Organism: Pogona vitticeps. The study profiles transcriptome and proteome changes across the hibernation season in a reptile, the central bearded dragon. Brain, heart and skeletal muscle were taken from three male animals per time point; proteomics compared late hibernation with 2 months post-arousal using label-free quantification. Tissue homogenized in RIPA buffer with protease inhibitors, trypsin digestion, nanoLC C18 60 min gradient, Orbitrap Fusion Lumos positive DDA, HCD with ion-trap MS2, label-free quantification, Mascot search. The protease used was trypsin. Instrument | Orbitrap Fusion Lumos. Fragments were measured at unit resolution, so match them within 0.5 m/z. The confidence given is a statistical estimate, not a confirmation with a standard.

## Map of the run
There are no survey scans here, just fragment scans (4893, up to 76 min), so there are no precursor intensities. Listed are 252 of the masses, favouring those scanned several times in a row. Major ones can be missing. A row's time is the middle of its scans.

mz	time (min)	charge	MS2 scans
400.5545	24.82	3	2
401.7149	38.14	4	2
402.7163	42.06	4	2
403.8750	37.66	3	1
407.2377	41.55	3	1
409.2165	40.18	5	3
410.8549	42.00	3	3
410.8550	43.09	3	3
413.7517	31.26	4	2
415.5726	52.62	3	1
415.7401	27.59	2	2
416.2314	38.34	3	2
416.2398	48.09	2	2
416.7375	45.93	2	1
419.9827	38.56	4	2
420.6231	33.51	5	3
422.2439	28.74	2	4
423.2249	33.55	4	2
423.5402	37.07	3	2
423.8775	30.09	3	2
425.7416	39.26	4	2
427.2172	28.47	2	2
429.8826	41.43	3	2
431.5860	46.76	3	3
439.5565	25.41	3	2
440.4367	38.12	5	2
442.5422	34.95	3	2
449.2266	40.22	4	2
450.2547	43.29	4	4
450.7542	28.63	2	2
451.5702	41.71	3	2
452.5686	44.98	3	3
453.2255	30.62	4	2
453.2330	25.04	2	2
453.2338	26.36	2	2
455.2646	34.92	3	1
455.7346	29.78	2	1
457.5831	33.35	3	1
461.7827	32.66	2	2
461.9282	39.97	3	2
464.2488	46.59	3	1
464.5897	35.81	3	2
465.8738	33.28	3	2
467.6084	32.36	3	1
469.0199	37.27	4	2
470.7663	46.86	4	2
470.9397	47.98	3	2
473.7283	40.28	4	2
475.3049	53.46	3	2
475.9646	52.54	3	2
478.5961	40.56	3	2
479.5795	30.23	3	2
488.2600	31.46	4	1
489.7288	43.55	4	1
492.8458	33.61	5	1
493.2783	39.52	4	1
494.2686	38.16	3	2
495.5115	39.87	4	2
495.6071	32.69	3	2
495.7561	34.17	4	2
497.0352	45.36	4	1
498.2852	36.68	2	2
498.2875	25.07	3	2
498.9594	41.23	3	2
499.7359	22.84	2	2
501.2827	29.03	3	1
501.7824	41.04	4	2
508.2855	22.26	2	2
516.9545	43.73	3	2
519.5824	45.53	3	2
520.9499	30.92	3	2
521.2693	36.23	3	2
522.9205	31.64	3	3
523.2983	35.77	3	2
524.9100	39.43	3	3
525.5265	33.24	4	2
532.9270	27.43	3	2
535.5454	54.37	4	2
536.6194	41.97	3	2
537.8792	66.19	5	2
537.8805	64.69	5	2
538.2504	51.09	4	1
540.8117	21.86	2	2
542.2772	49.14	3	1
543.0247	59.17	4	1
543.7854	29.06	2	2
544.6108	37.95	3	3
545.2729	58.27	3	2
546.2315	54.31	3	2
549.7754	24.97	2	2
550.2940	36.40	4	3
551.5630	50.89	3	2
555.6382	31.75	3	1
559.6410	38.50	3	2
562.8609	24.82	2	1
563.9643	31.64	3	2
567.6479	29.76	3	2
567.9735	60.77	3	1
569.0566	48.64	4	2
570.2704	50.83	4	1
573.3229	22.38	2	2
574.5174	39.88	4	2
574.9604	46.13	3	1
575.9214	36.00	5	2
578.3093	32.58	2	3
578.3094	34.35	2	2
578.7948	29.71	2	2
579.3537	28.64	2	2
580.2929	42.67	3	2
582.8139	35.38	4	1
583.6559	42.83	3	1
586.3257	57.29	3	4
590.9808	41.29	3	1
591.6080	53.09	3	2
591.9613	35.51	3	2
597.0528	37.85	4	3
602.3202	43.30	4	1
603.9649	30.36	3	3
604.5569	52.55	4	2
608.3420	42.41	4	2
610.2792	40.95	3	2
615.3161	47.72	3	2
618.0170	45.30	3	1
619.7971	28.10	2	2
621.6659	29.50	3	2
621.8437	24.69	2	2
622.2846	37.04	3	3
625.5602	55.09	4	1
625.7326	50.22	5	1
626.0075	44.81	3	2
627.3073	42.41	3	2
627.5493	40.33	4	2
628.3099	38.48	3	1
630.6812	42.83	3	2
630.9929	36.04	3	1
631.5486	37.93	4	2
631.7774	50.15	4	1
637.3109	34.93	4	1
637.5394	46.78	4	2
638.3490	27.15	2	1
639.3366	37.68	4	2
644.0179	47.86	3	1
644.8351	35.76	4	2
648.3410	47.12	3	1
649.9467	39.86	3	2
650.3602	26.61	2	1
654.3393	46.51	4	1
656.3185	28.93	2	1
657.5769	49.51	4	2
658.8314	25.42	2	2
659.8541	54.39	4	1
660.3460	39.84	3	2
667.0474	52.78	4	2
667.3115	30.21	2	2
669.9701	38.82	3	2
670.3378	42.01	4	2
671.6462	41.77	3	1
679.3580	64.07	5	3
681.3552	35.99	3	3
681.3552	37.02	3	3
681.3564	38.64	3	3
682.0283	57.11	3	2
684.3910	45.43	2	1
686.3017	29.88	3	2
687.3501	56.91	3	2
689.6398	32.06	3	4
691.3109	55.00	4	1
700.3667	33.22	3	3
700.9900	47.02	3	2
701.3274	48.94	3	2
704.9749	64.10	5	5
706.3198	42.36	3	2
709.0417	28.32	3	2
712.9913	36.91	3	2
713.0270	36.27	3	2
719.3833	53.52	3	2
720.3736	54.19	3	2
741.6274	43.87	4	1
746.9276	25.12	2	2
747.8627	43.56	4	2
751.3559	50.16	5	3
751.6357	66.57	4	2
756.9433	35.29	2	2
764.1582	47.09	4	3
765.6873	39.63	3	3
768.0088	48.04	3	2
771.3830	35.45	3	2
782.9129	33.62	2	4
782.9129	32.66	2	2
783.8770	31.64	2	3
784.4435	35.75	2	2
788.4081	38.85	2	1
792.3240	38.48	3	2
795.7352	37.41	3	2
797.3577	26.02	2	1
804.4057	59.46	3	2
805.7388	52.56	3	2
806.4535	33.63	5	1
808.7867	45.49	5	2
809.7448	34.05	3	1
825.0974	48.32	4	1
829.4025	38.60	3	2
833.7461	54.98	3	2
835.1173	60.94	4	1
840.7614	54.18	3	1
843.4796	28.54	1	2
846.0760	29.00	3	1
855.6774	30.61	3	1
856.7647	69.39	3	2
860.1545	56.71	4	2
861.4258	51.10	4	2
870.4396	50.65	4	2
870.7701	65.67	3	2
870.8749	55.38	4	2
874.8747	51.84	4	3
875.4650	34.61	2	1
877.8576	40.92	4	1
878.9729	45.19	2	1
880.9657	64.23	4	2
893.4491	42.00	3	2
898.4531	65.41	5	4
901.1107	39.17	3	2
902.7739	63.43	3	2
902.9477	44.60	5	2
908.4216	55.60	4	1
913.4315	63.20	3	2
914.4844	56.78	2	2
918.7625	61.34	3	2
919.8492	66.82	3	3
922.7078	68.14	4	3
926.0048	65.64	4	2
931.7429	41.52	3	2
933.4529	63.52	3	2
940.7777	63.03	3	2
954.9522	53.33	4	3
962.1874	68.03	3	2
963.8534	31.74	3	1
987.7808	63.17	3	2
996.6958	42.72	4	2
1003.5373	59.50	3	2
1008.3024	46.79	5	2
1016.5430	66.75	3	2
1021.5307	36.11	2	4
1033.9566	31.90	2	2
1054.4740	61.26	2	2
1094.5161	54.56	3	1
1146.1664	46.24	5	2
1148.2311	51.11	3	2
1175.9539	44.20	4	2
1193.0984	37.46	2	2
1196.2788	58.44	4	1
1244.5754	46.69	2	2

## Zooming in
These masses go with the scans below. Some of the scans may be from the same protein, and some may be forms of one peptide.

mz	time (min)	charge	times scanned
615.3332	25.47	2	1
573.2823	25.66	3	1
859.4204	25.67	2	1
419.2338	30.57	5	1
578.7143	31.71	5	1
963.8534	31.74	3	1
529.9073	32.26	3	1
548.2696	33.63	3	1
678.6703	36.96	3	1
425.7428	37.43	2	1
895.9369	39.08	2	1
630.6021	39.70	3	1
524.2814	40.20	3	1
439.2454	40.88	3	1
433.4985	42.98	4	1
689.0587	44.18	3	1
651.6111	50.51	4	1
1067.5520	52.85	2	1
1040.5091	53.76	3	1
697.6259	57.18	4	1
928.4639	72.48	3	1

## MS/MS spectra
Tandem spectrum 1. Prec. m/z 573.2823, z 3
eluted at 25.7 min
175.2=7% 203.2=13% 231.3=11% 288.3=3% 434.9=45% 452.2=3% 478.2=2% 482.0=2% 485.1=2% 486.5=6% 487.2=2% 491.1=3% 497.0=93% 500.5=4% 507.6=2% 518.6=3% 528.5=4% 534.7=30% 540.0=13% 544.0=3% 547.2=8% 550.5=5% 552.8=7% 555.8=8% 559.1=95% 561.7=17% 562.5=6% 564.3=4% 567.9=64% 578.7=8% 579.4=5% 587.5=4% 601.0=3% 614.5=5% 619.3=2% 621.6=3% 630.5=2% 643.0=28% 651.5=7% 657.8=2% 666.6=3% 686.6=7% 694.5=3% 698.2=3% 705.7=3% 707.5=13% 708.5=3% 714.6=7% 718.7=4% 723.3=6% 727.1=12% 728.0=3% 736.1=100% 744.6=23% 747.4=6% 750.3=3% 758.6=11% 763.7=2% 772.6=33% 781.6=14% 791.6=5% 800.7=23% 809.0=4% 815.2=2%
Fragment ions:
175.2	y1
231.3	y4(2+) or b2
434.9	y14(3+)
452.2	y9(2+)
497.0	y16(3+)
540.0	y17(3+)
559.1	y11(2+)
578.7	y12-H2O(2+) or y12-NH3(2+)
587.5	y12(2+)
619.3	y6
651.5	y14(2+)
657.8	b15(2+)
744.6	y16(2+)
747.4	y8
772.6	b17(2+)
809.0	y17(2+)
815.2	b9
Putative peptide: TEGEGAGGRRGATGGTQR (very high)
Source protein: ProSAAS (PCSK1N, A0A6J0VAV9)

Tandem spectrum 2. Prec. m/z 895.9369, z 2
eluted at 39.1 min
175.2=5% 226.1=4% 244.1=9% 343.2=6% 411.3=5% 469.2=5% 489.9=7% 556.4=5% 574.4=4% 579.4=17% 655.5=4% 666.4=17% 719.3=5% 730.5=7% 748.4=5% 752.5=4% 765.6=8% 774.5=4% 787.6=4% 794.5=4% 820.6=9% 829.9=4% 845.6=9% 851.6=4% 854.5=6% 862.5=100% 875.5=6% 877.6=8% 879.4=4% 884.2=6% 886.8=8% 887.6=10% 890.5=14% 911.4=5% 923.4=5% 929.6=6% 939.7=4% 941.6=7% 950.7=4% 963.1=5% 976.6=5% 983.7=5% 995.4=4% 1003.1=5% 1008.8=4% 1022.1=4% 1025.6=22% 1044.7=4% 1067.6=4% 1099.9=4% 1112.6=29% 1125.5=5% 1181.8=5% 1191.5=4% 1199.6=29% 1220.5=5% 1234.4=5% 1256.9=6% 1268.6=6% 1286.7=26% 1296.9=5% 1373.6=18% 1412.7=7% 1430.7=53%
Fragment ions:
244.1	b3-H2O
343.2	b4-H2O
411.3	y3
574.4	b7-H2O
579.4	y5
666.4	y6
862.5	y8
911.4	b10-H2O
1025.6	y9
1112.6	y10
1125.5	b12
1199.6	y11
1268.6	y12-H2O
1286.7	y12
1373.6	y13
1412.7	y14-H2O
1430.7	y14
Putative peptide: SSSVGSSSSYPVSPAHVR (very high)
Source protein: Plectin isoform X1 (PLEC, A0A6J0ULI9)

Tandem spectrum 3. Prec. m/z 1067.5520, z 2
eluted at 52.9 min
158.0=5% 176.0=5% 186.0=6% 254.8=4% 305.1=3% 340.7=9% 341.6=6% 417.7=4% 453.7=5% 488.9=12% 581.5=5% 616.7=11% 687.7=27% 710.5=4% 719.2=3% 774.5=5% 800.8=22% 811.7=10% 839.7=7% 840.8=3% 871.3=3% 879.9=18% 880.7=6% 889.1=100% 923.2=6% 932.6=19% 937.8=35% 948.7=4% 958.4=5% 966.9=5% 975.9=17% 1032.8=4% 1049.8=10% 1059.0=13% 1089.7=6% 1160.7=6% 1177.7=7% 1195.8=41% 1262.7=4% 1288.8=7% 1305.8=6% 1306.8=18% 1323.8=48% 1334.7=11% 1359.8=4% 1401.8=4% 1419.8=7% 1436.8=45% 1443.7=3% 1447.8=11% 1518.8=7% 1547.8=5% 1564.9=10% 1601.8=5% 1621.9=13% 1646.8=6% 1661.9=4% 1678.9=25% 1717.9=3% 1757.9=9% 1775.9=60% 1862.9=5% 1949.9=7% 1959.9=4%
Fragment ions:
616.7	y5
687.7	y6
719.2	y12(2+)
800.8	y7
811.7	b9 or y14(2+)
879.9	y16-H2O(2+)
923.2	y17-H2O(2+)
937.8	y8
975.9	y18(2+)
1177.7	y10-H2O
1195.8	y10
1305.8	y11-H2O
1306.8	y11-NH3 or a13
1323.8	y11
1334.7	b13
1436.8	y12
1447.8	b14
1518.8	b15
1547.8	y13-NH3
1564.9	y13
1621.9	y14
1646.8	b16
1661.9	y15-NH3
1678.9	y15
1717.9	b17
1757.9	y16-H2O
1775.9	y16
1862.9	y17
1949.9	y18
1959.9	b19
Putative peptide: ALSSPGGQLQEEHLAQALER (very high)
Source protein: ProSAAS (PCSK1N, A0A6J0VAV9)

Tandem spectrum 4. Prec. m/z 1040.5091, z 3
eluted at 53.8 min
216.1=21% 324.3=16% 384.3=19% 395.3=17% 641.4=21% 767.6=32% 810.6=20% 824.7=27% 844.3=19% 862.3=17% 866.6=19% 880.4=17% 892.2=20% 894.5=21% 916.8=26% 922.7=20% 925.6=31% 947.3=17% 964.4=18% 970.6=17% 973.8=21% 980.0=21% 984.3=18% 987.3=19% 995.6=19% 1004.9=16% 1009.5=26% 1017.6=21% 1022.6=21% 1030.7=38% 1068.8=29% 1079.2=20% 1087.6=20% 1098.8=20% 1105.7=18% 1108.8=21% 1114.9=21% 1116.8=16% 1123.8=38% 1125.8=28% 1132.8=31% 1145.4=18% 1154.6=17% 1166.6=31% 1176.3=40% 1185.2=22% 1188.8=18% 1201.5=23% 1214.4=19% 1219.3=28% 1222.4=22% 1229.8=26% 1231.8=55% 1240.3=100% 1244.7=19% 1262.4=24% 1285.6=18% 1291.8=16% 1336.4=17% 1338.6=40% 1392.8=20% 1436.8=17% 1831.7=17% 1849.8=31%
Fragment ions:
216.1	b2
384.3	b4-H2O
641.4	y6
947.3	b17(2+)
970.6	a10
984.3	y9
1068.8	b19(2+)
1125.8	b20(2+)
1176.3	b21(2+)
1240.3	b22(2+)
1336.4	b24-H2O(2+)
1338.6	y12-H2O
1392.8	b13 or b25-H2O(2+)
Putative peptide: SQSVVEPGTLKHEEQNENENTQPLLALD (high)
Source protein: Clavesin-1 (CLVS1, A0A6J0V711)

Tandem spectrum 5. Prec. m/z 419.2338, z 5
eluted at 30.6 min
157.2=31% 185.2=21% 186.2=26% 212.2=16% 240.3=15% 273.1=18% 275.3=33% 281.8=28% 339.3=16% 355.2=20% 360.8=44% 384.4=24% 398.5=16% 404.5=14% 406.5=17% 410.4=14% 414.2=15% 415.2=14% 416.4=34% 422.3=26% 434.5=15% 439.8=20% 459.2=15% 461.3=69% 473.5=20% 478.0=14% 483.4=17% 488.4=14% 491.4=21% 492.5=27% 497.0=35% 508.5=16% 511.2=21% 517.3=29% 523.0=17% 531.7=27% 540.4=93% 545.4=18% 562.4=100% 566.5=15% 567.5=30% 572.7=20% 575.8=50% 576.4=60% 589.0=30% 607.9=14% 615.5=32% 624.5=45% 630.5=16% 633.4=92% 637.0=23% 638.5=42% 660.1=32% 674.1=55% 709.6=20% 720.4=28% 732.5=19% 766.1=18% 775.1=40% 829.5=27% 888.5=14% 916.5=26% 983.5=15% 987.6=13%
Fragment ions:
157.2	a2
185.2	b2
275.3	y2
281.8	y5(2+)
461.3	y4
492.5	y10(2+)
517.3	y15(3+)
562.4	y5
633.4	y6
732.5	y7
766.1	b16(2+) or y15-H2O(2+)
775.1	y15(2+)
829.5	y8
983.5	y10
Putative peptide: IASSGKPEKPNPGPVATGEKK (very high)
Source protein: Cell cycle exit and neuronal differentiation protein 1 (CEND1, A0ABM5F8I4)

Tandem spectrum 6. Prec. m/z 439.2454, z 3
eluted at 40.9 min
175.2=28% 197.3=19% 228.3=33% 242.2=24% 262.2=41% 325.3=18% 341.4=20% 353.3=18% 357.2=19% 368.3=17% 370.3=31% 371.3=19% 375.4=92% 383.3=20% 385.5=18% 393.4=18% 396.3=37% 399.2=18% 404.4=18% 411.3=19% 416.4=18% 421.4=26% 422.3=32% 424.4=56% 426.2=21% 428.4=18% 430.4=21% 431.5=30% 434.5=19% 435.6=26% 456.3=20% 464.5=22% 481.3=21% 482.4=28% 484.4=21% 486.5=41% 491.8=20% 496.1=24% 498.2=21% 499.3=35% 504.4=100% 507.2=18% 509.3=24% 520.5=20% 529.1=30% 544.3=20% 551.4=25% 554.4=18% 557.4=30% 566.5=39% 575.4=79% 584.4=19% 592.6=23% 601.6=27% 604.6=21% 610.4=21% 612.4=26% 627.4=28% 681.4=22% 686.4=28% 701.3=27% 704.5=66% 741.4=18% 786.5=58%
Fragment ions:
175.2	y1
242.2	b2
262.2	y2
370.3	b3
375.4	y3
504.4	y4
575.4	y5
612.4	b5
704.5	y6
741.4	b6
Putative peptide: LKQIEEAELSR (very high)
Source protein: Plectin isoform X1 (PLEC, A0A6J0ULI9)

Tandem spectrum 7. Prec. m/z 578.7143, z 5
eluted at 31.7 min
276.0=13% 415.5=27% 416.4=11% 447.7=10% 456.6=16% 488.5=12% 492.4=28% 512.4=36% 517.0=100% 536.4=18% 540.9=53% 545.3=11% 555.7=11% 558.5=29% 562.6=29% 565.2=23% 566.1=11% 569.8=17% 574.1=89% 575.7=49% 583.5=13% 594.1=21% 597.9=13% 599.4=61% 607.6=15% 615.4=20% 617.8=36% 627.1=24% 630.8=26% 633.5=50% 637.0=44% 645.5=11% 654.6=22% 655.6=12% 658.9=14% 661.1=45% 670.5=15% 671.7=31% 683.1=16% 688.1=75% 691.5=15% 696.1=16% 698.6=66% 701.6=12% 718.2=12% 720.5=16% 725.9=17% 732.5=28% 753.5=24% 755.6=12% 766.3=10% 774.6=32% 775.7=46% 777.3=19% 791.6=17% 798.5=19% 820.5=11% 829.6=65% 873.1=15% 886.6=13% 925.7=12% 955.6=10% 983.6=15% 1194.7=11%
Against scan 5, this peptide measures about 797.40 Da heavier. The peaks in common include scan 5's y5, y6, y7, y8 and y10.
Fragment ions:
415.5	y8(2+)
456.6	b9(2+)
562.6	y5
599.4	b6
607.6	b13(2+)
633.5	y6
637.0	y19(3+)
670.5	b7
671.7	b14(2+)
688.1	b21(3+)
732.5	y7
798.5	b8
829.6	y8
886.6	y9
983.6	y10
Putative peptide: SGNKPDAKIASSGKPEKPNPGPVATGEKK (very high)
Source protein: Cell cycle exit and neuronal differentiation protein 1 (CEND1, A0ABM5F8I4)

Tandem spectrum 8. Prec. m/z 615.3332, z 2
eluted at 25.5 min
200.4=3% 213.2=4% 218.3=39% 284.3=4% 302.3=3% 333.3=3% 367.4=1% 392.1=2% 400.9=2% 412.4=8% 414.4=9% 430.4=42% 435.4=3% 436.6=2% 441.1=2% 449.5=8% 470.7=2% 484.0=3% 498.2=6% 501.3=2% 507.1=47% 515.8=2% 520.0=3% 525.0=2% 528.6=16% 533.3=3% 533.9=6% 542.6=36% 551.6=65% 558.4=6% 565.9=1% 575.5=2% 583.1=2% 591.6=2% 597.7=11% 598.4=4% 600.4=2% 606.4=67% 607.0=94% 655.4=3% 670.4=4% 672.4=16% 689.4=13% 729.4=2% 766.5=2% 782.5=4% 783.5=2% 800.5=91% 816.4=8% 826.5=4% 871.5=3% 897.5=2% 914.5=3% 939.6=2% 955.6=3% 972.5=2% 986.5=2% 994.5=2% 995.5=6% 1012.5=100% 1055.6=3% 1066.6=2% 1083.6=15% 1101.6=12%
Fragment ions:
218.3	y2
333.3	y3
414.4	b4
430.4	y4
501.3	b5
507.1	b10(2+)
606.4	p-H2O(2+)
672.4	y6 or b7
729.4	y7
782.5	b8-H2O
800.5	b8
816.4	y8
897.5	b9
955.6	y9-NH3
994.5	b10-H2O
995.5	b10-NH3
1012.5	b10
1055.6	a11
1066.6	b11-NH3
1083.6	b11
Putative peptide: GSIRSGNKPDAK (very high)
Source protein: Cell cycle exit and neuronal differentiation protein 1 (CEND1, A0ABM5F8I4)

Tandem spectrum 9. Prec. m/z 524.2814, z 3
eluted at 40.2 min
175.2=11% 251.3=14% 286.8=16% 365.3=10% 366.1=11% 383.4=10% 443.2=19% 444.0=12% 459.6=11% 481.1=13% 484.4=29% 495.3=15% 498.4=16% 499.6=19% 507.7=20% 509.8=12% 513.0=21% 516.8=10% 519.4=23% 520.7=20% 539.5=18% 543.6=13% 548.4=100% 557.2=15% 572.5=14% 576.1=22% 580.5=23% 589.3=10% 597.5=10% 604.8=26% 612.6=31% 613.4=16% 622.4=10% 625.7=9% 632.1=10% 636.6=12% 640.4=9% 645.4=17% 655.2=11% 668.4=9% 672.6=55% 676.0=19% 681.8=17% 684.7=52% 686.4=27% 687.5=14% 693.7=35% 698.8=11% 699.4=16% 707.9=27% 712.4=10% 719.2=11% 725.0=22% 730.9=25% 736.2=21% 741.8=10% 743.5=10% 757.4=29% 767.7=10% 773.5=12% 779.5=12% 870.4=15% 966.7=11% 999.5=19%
Fragment ions:
175.2	y1
507.7	y8(2+)
557.2	b5 or b10(2+)
572.5	y4 or y9(2+)
672.6	y11(2+)
686.4	b6
687.5	b6 isotope
757.4	b7
870.4	b8
999.5	b9
Putative peptide: ARAEEEALELQRR (very high)
Source protein: Plectin isoform X1 (PLEC, A0A6J0ULI9)

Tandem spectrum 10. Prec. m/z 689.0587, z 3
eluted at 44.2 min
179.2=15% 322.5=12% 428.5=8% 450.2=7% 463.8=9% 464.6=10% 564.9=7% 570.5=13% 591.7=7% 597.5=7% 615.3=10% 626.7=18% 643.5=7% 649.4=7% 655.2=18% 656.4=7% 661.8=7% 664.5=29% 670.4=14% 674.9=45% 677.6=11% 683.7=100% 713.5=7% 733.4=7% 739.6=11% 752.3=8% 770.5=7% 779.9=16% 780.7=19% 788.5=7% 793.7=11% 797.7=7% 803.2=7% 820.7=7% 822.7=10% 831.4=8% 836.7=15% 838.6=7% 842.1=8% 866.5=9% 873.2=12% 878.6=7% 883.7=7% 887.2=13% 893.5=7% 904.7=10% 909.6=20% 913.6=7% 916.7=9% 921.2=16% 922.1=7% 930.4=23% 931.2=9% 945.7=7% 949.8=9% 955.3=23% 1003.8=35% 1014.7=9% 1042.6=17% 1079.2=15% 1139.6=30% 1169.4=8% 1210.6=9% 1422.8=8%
Fragment ions: nothing assigned
Putative peptide: unassigned

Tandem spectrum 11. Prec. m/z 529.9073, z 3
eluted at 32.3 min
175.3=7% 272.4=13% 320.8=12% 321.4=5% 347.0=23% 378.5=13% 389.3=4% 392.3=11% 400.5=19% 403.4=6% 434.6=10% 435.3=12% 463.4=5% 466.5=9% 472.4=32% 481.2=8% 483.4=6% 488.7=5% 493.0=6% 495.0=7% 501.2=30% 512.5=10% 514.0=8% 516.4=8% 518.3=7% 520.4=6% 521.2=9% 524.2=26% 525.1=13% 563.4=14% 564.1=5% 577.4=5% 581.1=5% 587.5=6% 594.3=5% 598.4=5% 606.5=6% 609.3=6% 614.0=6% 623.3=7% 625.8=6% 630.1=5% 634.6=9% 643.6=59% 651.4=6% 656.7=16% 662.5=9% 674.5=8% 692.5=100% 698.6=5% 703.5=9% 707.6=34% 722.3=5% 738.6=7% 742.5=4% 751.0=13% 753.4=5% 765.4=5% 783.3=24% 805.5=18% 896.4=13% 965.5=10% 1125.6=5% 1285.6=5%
Fragment ions:
272.4	y2
347.0	y5(2+)
392.3	b6(2+)
400.5	y3
403.4	y6(2+)
435.3	a4
463.4	b4
483.4	y7(2+)
501.2	y11(3+)
521.2	b8-H2O(2+)
524.2	p-H2O(3+)
563.4	y8(2+)
623.3	b5
643.6	y9(2+)
674.5	y5-H2O
692.5	y5
707.6	y10(2+) or b11(2+)
751.0	y11(2+)
765.4	b6-H2O
783.3	b6
805.5	y6
896.4	b7
965.5	y7
1125.6	y8
1285.6	y9
Putative peptide: SSKC[Carbamidomethyl]C[Carbamidomethyl]C[Carbamidomethyl]IYEKPR (very high)
Source protein: E3 ubiquitin-protein ligase PPP1R11 (PPP1R11, A0ABM5FIS9)

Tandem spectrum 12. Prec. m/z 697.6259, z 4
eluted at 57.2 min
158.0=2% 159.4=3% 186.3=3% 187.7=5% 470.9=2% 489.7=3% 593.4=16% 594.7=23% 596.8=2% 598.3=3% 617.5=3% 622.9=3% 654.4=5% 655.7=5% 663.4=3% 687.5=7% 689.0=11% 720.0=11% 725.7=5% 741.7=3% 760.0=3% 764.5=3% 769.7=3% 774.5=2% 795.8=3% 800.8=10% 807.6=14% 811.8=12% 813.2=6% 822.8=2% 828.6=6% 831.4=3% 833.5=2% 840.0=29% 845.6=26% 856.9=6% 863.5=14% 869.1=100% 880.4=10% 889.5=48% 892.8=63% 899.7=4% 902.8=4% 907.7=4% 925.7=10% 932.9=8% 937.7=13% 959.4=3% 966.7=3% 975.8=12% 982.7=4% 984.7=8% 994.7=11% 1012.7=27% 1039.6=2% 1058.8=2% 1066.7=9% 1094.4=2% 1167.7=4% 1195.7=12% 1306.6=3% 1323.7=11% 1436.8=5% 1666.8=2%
Against scan 3, the neutral mass is about 653.39 Da heavier. Shared peaks include that scan's y6, y7, y8, y10, y11, y12 and y18(2+).
Fragment ions:
654.4	b6
687.5	y6
725.7	b7
764.5	y21(3+)
800.8	y7
807.6	y22(3+)
811.8	y14(2+)
840.0	y15(2+)
880.4	y16-NH3(2+)
907.7	b9-H2O
925.7	b9
937.7	y8
966.7	y18-H2O(2+)
975.8	y18(2+)
984.7	a10
994.7	b19(2+) or b10-H2O
1012.7	b10
1058.8	y20-H2O(2+)
1066.7	y9
1195.7	y10
1323.7	y11
1436.8	y12
Putative peptide: LAALERALSSPGGQLQEEHLAQALER (very high)
Source protein: ProSAAS (PCSK1N, A0A6J0VAV9)

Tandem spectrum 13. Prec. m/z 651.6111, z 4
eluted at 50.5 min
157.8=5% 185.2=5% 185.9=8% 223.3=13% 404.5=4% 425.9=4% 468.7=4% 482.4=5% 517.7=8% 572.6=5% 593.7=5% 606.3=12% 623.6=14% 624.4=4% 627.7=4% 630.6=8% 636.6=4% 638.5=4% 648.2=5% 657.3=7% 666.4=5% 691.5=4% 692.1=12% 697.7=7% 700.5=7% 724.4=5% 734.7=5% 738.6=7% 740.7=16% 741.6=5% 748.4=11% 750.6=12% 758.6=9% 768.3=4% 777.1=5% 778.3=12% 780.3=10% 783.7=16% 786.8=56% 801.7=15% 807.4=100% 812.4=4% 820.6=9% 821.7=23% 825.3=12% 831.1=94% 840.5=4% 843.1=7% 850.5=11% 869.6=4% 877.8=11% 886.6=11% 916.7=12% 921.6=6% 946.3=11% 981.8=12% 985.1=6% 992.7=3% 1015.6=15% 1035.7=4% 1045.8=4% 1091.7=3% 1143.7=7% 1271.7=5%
Fragment ions:
185.2	b2
425.9	b8(2+)
482.4	b9(2+)
517.7	b10(2+) or y4
572.6	y9(2+)
630.6	y5
636.6	y10(2+)
700.5	y11(2+)
758.6	y6
783.7	y20(3+)
807.4	y21(3+)
831.1	y22(3+)
850.5	b8
869.6	y7-NH3
877.8	y15(2+)
886.6	y7
946.3	y16(2+)
981.8	y17(2+)
1015.6	y8
1045.8	y18(2+)
1143.7	y9
1271.7	y10
Putative peptide: IAAEEKAHLAAVQQKEQQLLQTR (very high)
Source protein: Plectin isoform X1 (PLEC, A0A6J0ULI9)

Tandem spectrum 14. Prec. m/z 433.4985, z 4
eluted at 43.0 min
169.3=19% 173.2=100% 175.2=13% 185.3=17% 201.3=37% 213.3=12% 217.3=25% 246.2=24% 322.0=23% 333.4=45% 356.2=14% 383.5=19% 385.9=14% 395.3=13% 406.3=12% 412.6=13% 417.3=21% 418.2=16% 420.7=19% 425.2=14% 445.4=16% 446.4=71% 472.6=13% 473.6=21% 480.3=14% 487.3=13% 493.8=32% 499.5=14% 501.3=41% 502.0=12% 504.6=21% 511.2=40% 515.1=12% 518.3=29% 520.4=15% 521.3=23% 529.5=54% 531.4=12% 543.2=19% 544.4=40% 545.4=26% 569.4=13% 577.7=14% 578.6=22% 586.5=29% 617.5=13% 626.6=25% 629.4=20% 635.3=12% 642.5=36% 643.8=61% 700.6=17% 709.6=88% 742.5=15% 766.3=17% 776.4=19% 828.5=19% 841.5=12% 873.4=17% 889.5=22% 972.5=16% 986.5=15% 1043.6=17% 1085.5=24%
Fragment ions:
173.2	a2
201.3	b2
246.2	y2
322.0	y6(2+)
333.4	y3
445.4	b4
446.4	y4
511.2	y14(3+)
544.4	y15(3+)
586.5	y11(2+)
642.5	y6
643.8	b12(2+) or y12(2+)
709.6	y13(2+)
766.3	y14(2+)
828.5	y8
Putative peptide: TVIMDKSKGEPVISVK (very high)
Source protein: Scaffold attachment factor B1-like isoform X1 (LOC110079251, A0A6J0TMR0)

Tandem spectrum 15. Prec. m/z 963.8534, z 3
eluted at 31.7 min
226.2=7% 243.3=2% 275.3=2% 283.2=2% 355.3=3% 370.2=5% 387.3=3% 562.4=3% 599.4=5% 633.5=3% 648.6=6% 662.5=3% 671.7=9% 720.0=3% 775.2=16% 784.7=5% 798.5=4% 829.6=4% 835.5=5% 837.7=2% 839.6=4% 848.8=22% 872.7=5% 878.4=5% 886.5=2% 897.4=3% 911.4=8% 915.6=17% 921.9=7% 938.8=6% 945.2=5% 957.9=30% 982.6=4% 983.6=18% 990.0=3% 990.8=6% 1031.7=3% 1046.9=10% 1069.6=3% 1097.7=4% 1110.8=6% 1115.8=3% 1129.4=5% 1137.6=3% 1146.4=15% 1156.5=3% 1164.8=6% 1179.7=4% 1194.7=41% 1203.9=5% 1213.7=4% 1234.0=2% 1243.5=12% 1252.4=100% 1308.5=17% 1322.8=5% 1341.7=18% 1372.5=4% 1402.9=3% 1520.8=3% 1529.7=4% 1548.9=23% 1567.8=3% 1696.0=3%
The same neutral mass as scan 7, at another charge and at about the same time. Shared peaks include scan 7's b6, b8, b14(2+), y5, y6, y9 and y10.
Fragment ions:
275.3	y2
370.2	b4-NH3
562.4	y5
599.4	b6
633.5	y6
671.7	b14(2+)
775.2	y15(2+)
784.7	b16(2+)
798.5	b8
848.8	b17(2+)
886.5	y9
911.4	b9 or y18(2+)
915.6	b28(3+)
957.9	p-H2O(3+)
982.6	b10
983.6	y10
990.0	y20(2+)
1046.9	y21(2+)
1069.6	b11
1097.7	y11
1110.8	y22(2+)
1146.4	y23(2+)
1156.5	b12
1164.8	b24(2+)
1194.7	y12
1203.9	y24(2+)
1213.7	b13
1243.5	y25-H2O(2+) or b26(2+)
1252.4	y25(2+)
1308.5	b27(2+)
1322.8	y13
1341.7	b14
1372.5	b28(2+)
1548.9	y15
1567.8	b16
1696.0	b17
Putative peptide: SGNKPDAKIASSGKPEKPNPGPVATGEKK (very high)
Source protein: Cell cycle exit and neuronal differentiation protein 1 (CEND1, A0ABM5F8I4)

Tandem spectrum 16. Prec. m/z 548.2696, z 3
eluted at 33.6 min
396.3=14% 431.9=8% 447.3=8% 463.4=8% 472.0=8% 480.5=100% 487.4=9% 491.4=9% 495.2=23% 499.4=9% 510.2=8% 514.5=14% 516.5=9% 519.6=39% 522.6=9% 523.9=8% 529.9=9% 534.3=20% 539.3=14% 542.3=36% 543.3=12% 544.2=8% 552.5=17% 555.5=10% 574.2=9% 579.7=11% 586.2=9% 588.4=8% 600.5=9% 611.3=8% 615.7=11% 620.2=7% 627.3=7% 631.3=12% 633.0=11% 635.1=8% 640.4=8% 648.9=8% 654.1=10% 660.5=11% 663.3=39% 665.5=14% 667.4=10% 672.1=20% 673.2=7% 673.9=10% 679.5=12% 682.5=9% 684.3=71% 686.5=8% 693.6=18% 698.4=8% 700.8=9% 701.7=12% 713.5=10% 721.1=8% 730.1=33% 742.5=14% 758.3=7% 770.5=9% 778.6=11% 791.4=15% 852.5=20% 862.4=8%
Fragment ions:
431.9	y7(2+)
480.5	y8(2+)
519.6	y13(3+)
534.3	y4
542.3	p-H2O(3+)
555.5	b10(2+)
663.3	y5
684.3	b6
730.1	y12(2+)
778.6	y13(2+)
791.4	y6
852.5	b8
862.4	y7
Putative peptide: SPLDRDPAKEC[Carbamidomethyl]AQR (very high)
Source protein: Plectin isoform X1 (PLEC, A0A6J0ULI9)

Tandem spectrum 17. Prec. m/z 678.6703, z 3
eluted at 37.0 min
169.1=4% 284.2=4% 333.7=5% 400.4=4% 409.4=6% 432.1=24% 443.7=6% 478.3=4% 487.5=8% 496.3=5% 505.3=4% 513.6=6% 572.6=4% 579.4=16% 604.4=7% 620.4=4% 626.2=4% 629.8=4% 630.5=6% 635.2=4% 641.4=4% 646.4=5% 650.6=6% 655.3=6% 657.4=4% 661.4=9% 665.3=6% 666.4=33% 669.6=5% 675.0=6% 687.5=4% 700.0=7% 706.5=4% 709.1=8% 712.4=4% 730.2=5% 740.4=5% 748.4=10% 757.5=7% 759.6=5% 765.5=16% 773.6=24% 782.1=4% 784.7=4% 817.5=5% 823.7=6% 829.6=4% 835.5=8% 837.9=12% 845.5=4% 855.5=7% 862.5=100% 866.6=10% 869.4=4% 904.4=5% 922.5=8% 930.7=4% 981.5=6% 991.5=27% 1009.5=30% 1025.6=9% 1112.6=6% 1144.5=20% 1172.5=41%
Against scan 2, this peptide measures about 243.13 Da heavier. The peaks in common include that scan's y5, y6, y8, y9 and y10.
Fragment ions:
333.7	y6(2+)
432.1	y8(2+)
579.4	y5
604.4	b6
661.4	b7
666.4	y6
687.5	y13(2+)
748.4	b8
765.5	y7
817.5	b9-H2O
835.5	b9
845.5	y8-NH3
862.5	y8
904.4	b10-H2O
922.5	b10
930.7	b19(2+)
991.5	b11-H2O
1009.5	b11
1025.6	y9
1112.6	y10
1172.5	b12
Putative peptide: SRSSSVGSSSSYPVSPAHVR (very high)
Source protein: Plectin isoform X1 (PLEC, A0A6J0ULI9)

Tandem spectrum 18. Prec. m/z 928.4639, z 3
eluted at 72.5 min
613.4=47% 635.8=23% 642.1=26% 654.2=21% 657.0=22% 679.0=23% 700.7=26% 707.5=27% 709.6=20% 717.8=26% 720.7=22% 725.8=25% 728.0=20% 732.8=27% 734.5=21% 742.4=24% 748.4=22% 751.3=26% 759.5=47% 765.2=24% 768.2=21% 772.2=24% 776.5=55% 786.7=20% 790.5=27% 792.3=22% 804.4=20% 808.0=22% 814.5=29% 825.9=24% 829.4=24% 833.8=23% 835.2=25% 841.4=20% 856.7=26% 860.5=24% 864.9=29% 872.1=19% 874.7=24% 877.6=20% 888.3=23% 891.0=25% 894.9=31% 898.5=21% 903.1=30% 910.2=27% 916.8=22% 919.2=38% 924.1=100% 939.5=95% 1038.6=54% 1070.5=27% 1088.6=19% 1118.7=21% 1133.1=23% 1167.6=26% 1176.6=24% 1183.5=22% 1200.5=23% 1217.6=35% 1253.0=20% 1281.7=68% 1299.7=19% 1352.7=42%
Fragment ions:
613.4	y5
707.5	b13-H2O(2+)
776.5	y6
939.5	y7
1038.6	y8
1070.5	b10-H2O or y18-H2O(2+)
1088.6	b10
1167.6	y9
1217.6	b11
1281.7	y10
1352.7	y11
Putative peptide: ELQGTPYEAVETLANEVYYPELVR (high)
Source protein: ProSAAS (PCSK1N, A0A6J0VAV9)

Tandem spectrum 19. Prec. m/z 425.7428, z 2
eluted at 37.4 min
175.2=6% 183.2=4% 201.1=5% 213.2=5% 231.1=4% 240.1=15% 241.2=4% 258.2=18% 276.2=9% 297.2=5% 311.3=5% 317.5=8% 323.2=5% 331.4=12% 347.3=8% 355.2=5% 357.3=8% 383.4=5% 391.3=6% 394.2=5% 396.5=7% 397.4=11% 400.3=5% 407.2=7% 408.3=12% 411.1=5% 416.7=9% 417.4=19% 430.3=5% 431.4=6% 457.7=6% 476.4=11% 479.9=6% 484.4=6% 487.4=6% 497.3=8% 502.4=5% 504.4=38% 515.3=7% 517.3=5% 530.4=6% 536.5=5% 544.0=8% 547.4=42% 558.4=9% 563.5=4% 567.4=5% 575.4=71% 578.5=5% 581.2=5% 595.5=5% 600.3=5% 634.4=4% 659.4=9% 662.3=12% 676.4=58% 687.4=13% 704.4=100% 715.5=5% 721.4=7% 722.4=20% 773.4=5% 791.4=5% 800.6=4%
Fragment ions:
258.2	y2-H2O
276.2	y2
347.3	y3
357.3	b3
416.7	p-H2O(2+)
476.4	a4 or y4-H2O
504.4	b4
547.4	a5
558.4	b5-NH3
575.4	b5
687.4	b6-NH3
704.4	b6
Putative peptide: RLSFAEK (moderate)
Source protein: Plectin isoform X1 (PLEC, A0A6J0ULI9), if the peptide is right

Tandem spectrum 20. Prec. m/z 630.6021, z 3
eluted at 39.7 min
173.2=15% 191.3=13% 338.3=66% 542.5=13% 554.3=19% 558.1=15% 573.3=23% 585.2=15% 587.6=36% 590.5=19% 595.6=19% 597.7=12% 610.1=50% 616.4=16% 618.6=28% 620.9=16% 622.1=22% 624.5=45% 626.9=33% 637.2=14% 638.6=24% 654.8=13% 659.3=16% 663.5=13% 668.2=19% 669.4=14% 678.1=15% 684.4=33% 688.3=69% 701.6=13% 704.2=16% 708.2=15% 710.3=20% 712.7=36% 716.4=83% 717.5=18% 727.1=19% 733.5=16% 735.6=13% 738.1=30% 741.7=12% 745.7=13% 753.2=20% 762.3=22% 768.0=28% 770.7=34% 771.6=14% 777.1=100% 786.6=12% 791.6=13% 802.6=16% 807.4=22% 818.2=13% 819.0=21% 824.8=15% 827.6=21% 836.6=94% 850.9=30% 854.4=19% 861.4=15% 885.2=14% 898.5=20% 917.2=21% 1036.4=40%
Fragment ions:
338.3	y2
542.5	y8(2+)
554.3	y4
587.6	b10(2+)
678.1	y10(2+)
735.6	y11(2+)
768.0	b13-H2O(2+)
770.7	y12(2+)
777.1	b13(2+)
807.4	b7
836.6	y13(2+)
854.4	y6
1036.4	b9
Putative peptide: SMMADRDTQHYTDYR (very high)
Source protein: Scaffold attachment factor B1-like isoform X1 (LOC110079251, A0A6J0TMR0)

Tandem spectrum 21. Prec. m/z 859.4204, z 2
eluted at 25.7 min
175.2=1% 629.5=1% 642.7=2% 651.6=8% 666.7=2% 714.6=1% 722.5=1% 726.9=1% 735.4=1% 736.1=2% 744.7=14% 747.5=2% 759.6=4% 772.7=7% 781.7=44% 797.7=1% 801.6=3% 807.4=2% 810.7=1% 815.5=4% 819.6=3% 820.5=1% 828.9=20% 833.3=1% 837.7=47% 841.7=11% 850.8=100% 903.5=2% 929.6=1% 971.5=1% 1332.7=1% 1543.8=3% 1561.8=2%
The same neutral mass as scan 1, at another charge and at about the same time. Shared peaks include scan 1's b9, b17(2+), y1, y8, y14(2+) and y16(2+).
Fragment ions:
175.2	y1
651.6	y14(2+)
744.7	y16(2+)
747.5	y8
772.7	b17(2+)
815.5	b9
850.8	p-H2O(2+)
971.5	b10
1543.8	b17
Putative peptide: TEGEGAGGRRGATGGTQR (high)
Source protein: ProSAAS (PCSK1N, A0A6J0VAV9)

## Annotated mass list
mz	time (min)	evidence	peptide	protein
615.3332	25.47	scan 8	GSIRSGNKPDAK	CEND1
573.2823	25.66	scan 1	TEGEGAGGRRGATGGTQR	PCSK1N
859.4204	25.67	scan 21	TEGEGAGGRRGATGGTQR	PCSK1N
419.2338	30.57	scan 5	IASSGKPEKPNPGPVATGEKK	CEND1
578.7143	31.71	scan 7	SGNKPDAKIASSGKPEKPNPGPVATGEKK	CEND1
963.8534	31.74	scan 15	SGNKPDAKIASSGKPEKPNPGPVATGEKK	CEND1
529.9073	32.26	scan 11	SSKC[Carbamidomethyl]C[Carbamidomethyl]C[Carbamidomethyl]IYEKPR	PPP1R11
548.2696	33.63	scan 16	SPLDRDPAKEC[Carbamidomethyl]AQR	PLEC
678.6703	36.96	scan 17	SRSSSVGSSSSYPVSPAHVR	PLEC
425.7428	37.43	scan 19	RLSFAEK (uncertain)	PLEC, if the peptide is right
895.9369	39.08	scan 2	SSSVGSSSSYPVSPAHVR	PLEC
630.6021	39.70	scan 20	SMMADRDTQHYTDYR	Scaffold attachment factor B1-like isoform X1 (A0A6J0TMR0)
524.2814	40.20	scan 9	ARAEEEALELQRR	PLEC
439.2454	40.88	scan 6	LKQIEEAELSR	PLEC
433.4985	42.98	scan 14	TVIMDKSKGEPVISVK	Scaffold attachment factor B1-like isoform X1 (A0A6J0TMR0)
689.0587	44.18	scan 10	unassigned	-
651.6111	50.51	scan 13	IAAEEKAHLAAVQQKEQQLLQTR	PLEC
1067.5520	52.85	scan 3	ALSSPGGQLQEEHLAQALER	PCSK1N
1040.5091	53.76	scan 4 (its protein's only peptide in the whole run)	SQSVVEPGTLKHEEQNENENTQPLLALD	CLVS1 (rests on one peptide)
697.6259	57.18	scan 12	LAALERALSSPGGQLQEEHLAQALER	PCSK1N
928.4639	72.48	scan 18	ELQGTPYEAVETLANEVYYPELVR	PCSK1N

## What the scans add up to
- Scans 1, 3, 12, 18 and 21: 4 peptides of ProSAAS (PCSK1N, A0A6J0VAV9). These scans cover residues 106-155 and 340-357 of its 363 residues.
- Scans 2, 6, 9, 13, 16 and 17: 6 peptides of Plectin isoform X1 (PLEC, A0A6J0ULI9). These scans cover residues 1154-1167, 1529-1541, 1582-1592, 2192-2214 and 4401-4420 of its 4731 residues. Scan 19 may belong here too.
- Scans 5, 7, 8 and 15: 3 peptides of Cell cycle exit and neuronal differentiation protein 1 (CEND1, A0ABM5F8I4). These scans cover residues 5-37 of its 137 residues.
- Scans 14 and 20: 2 peptides of Scaffold attachment factor B1-like isoform X1 (LOC110079251, A0A6J0TMR0). These scans cover residues 619-634 and 829-843 of its 967 residues.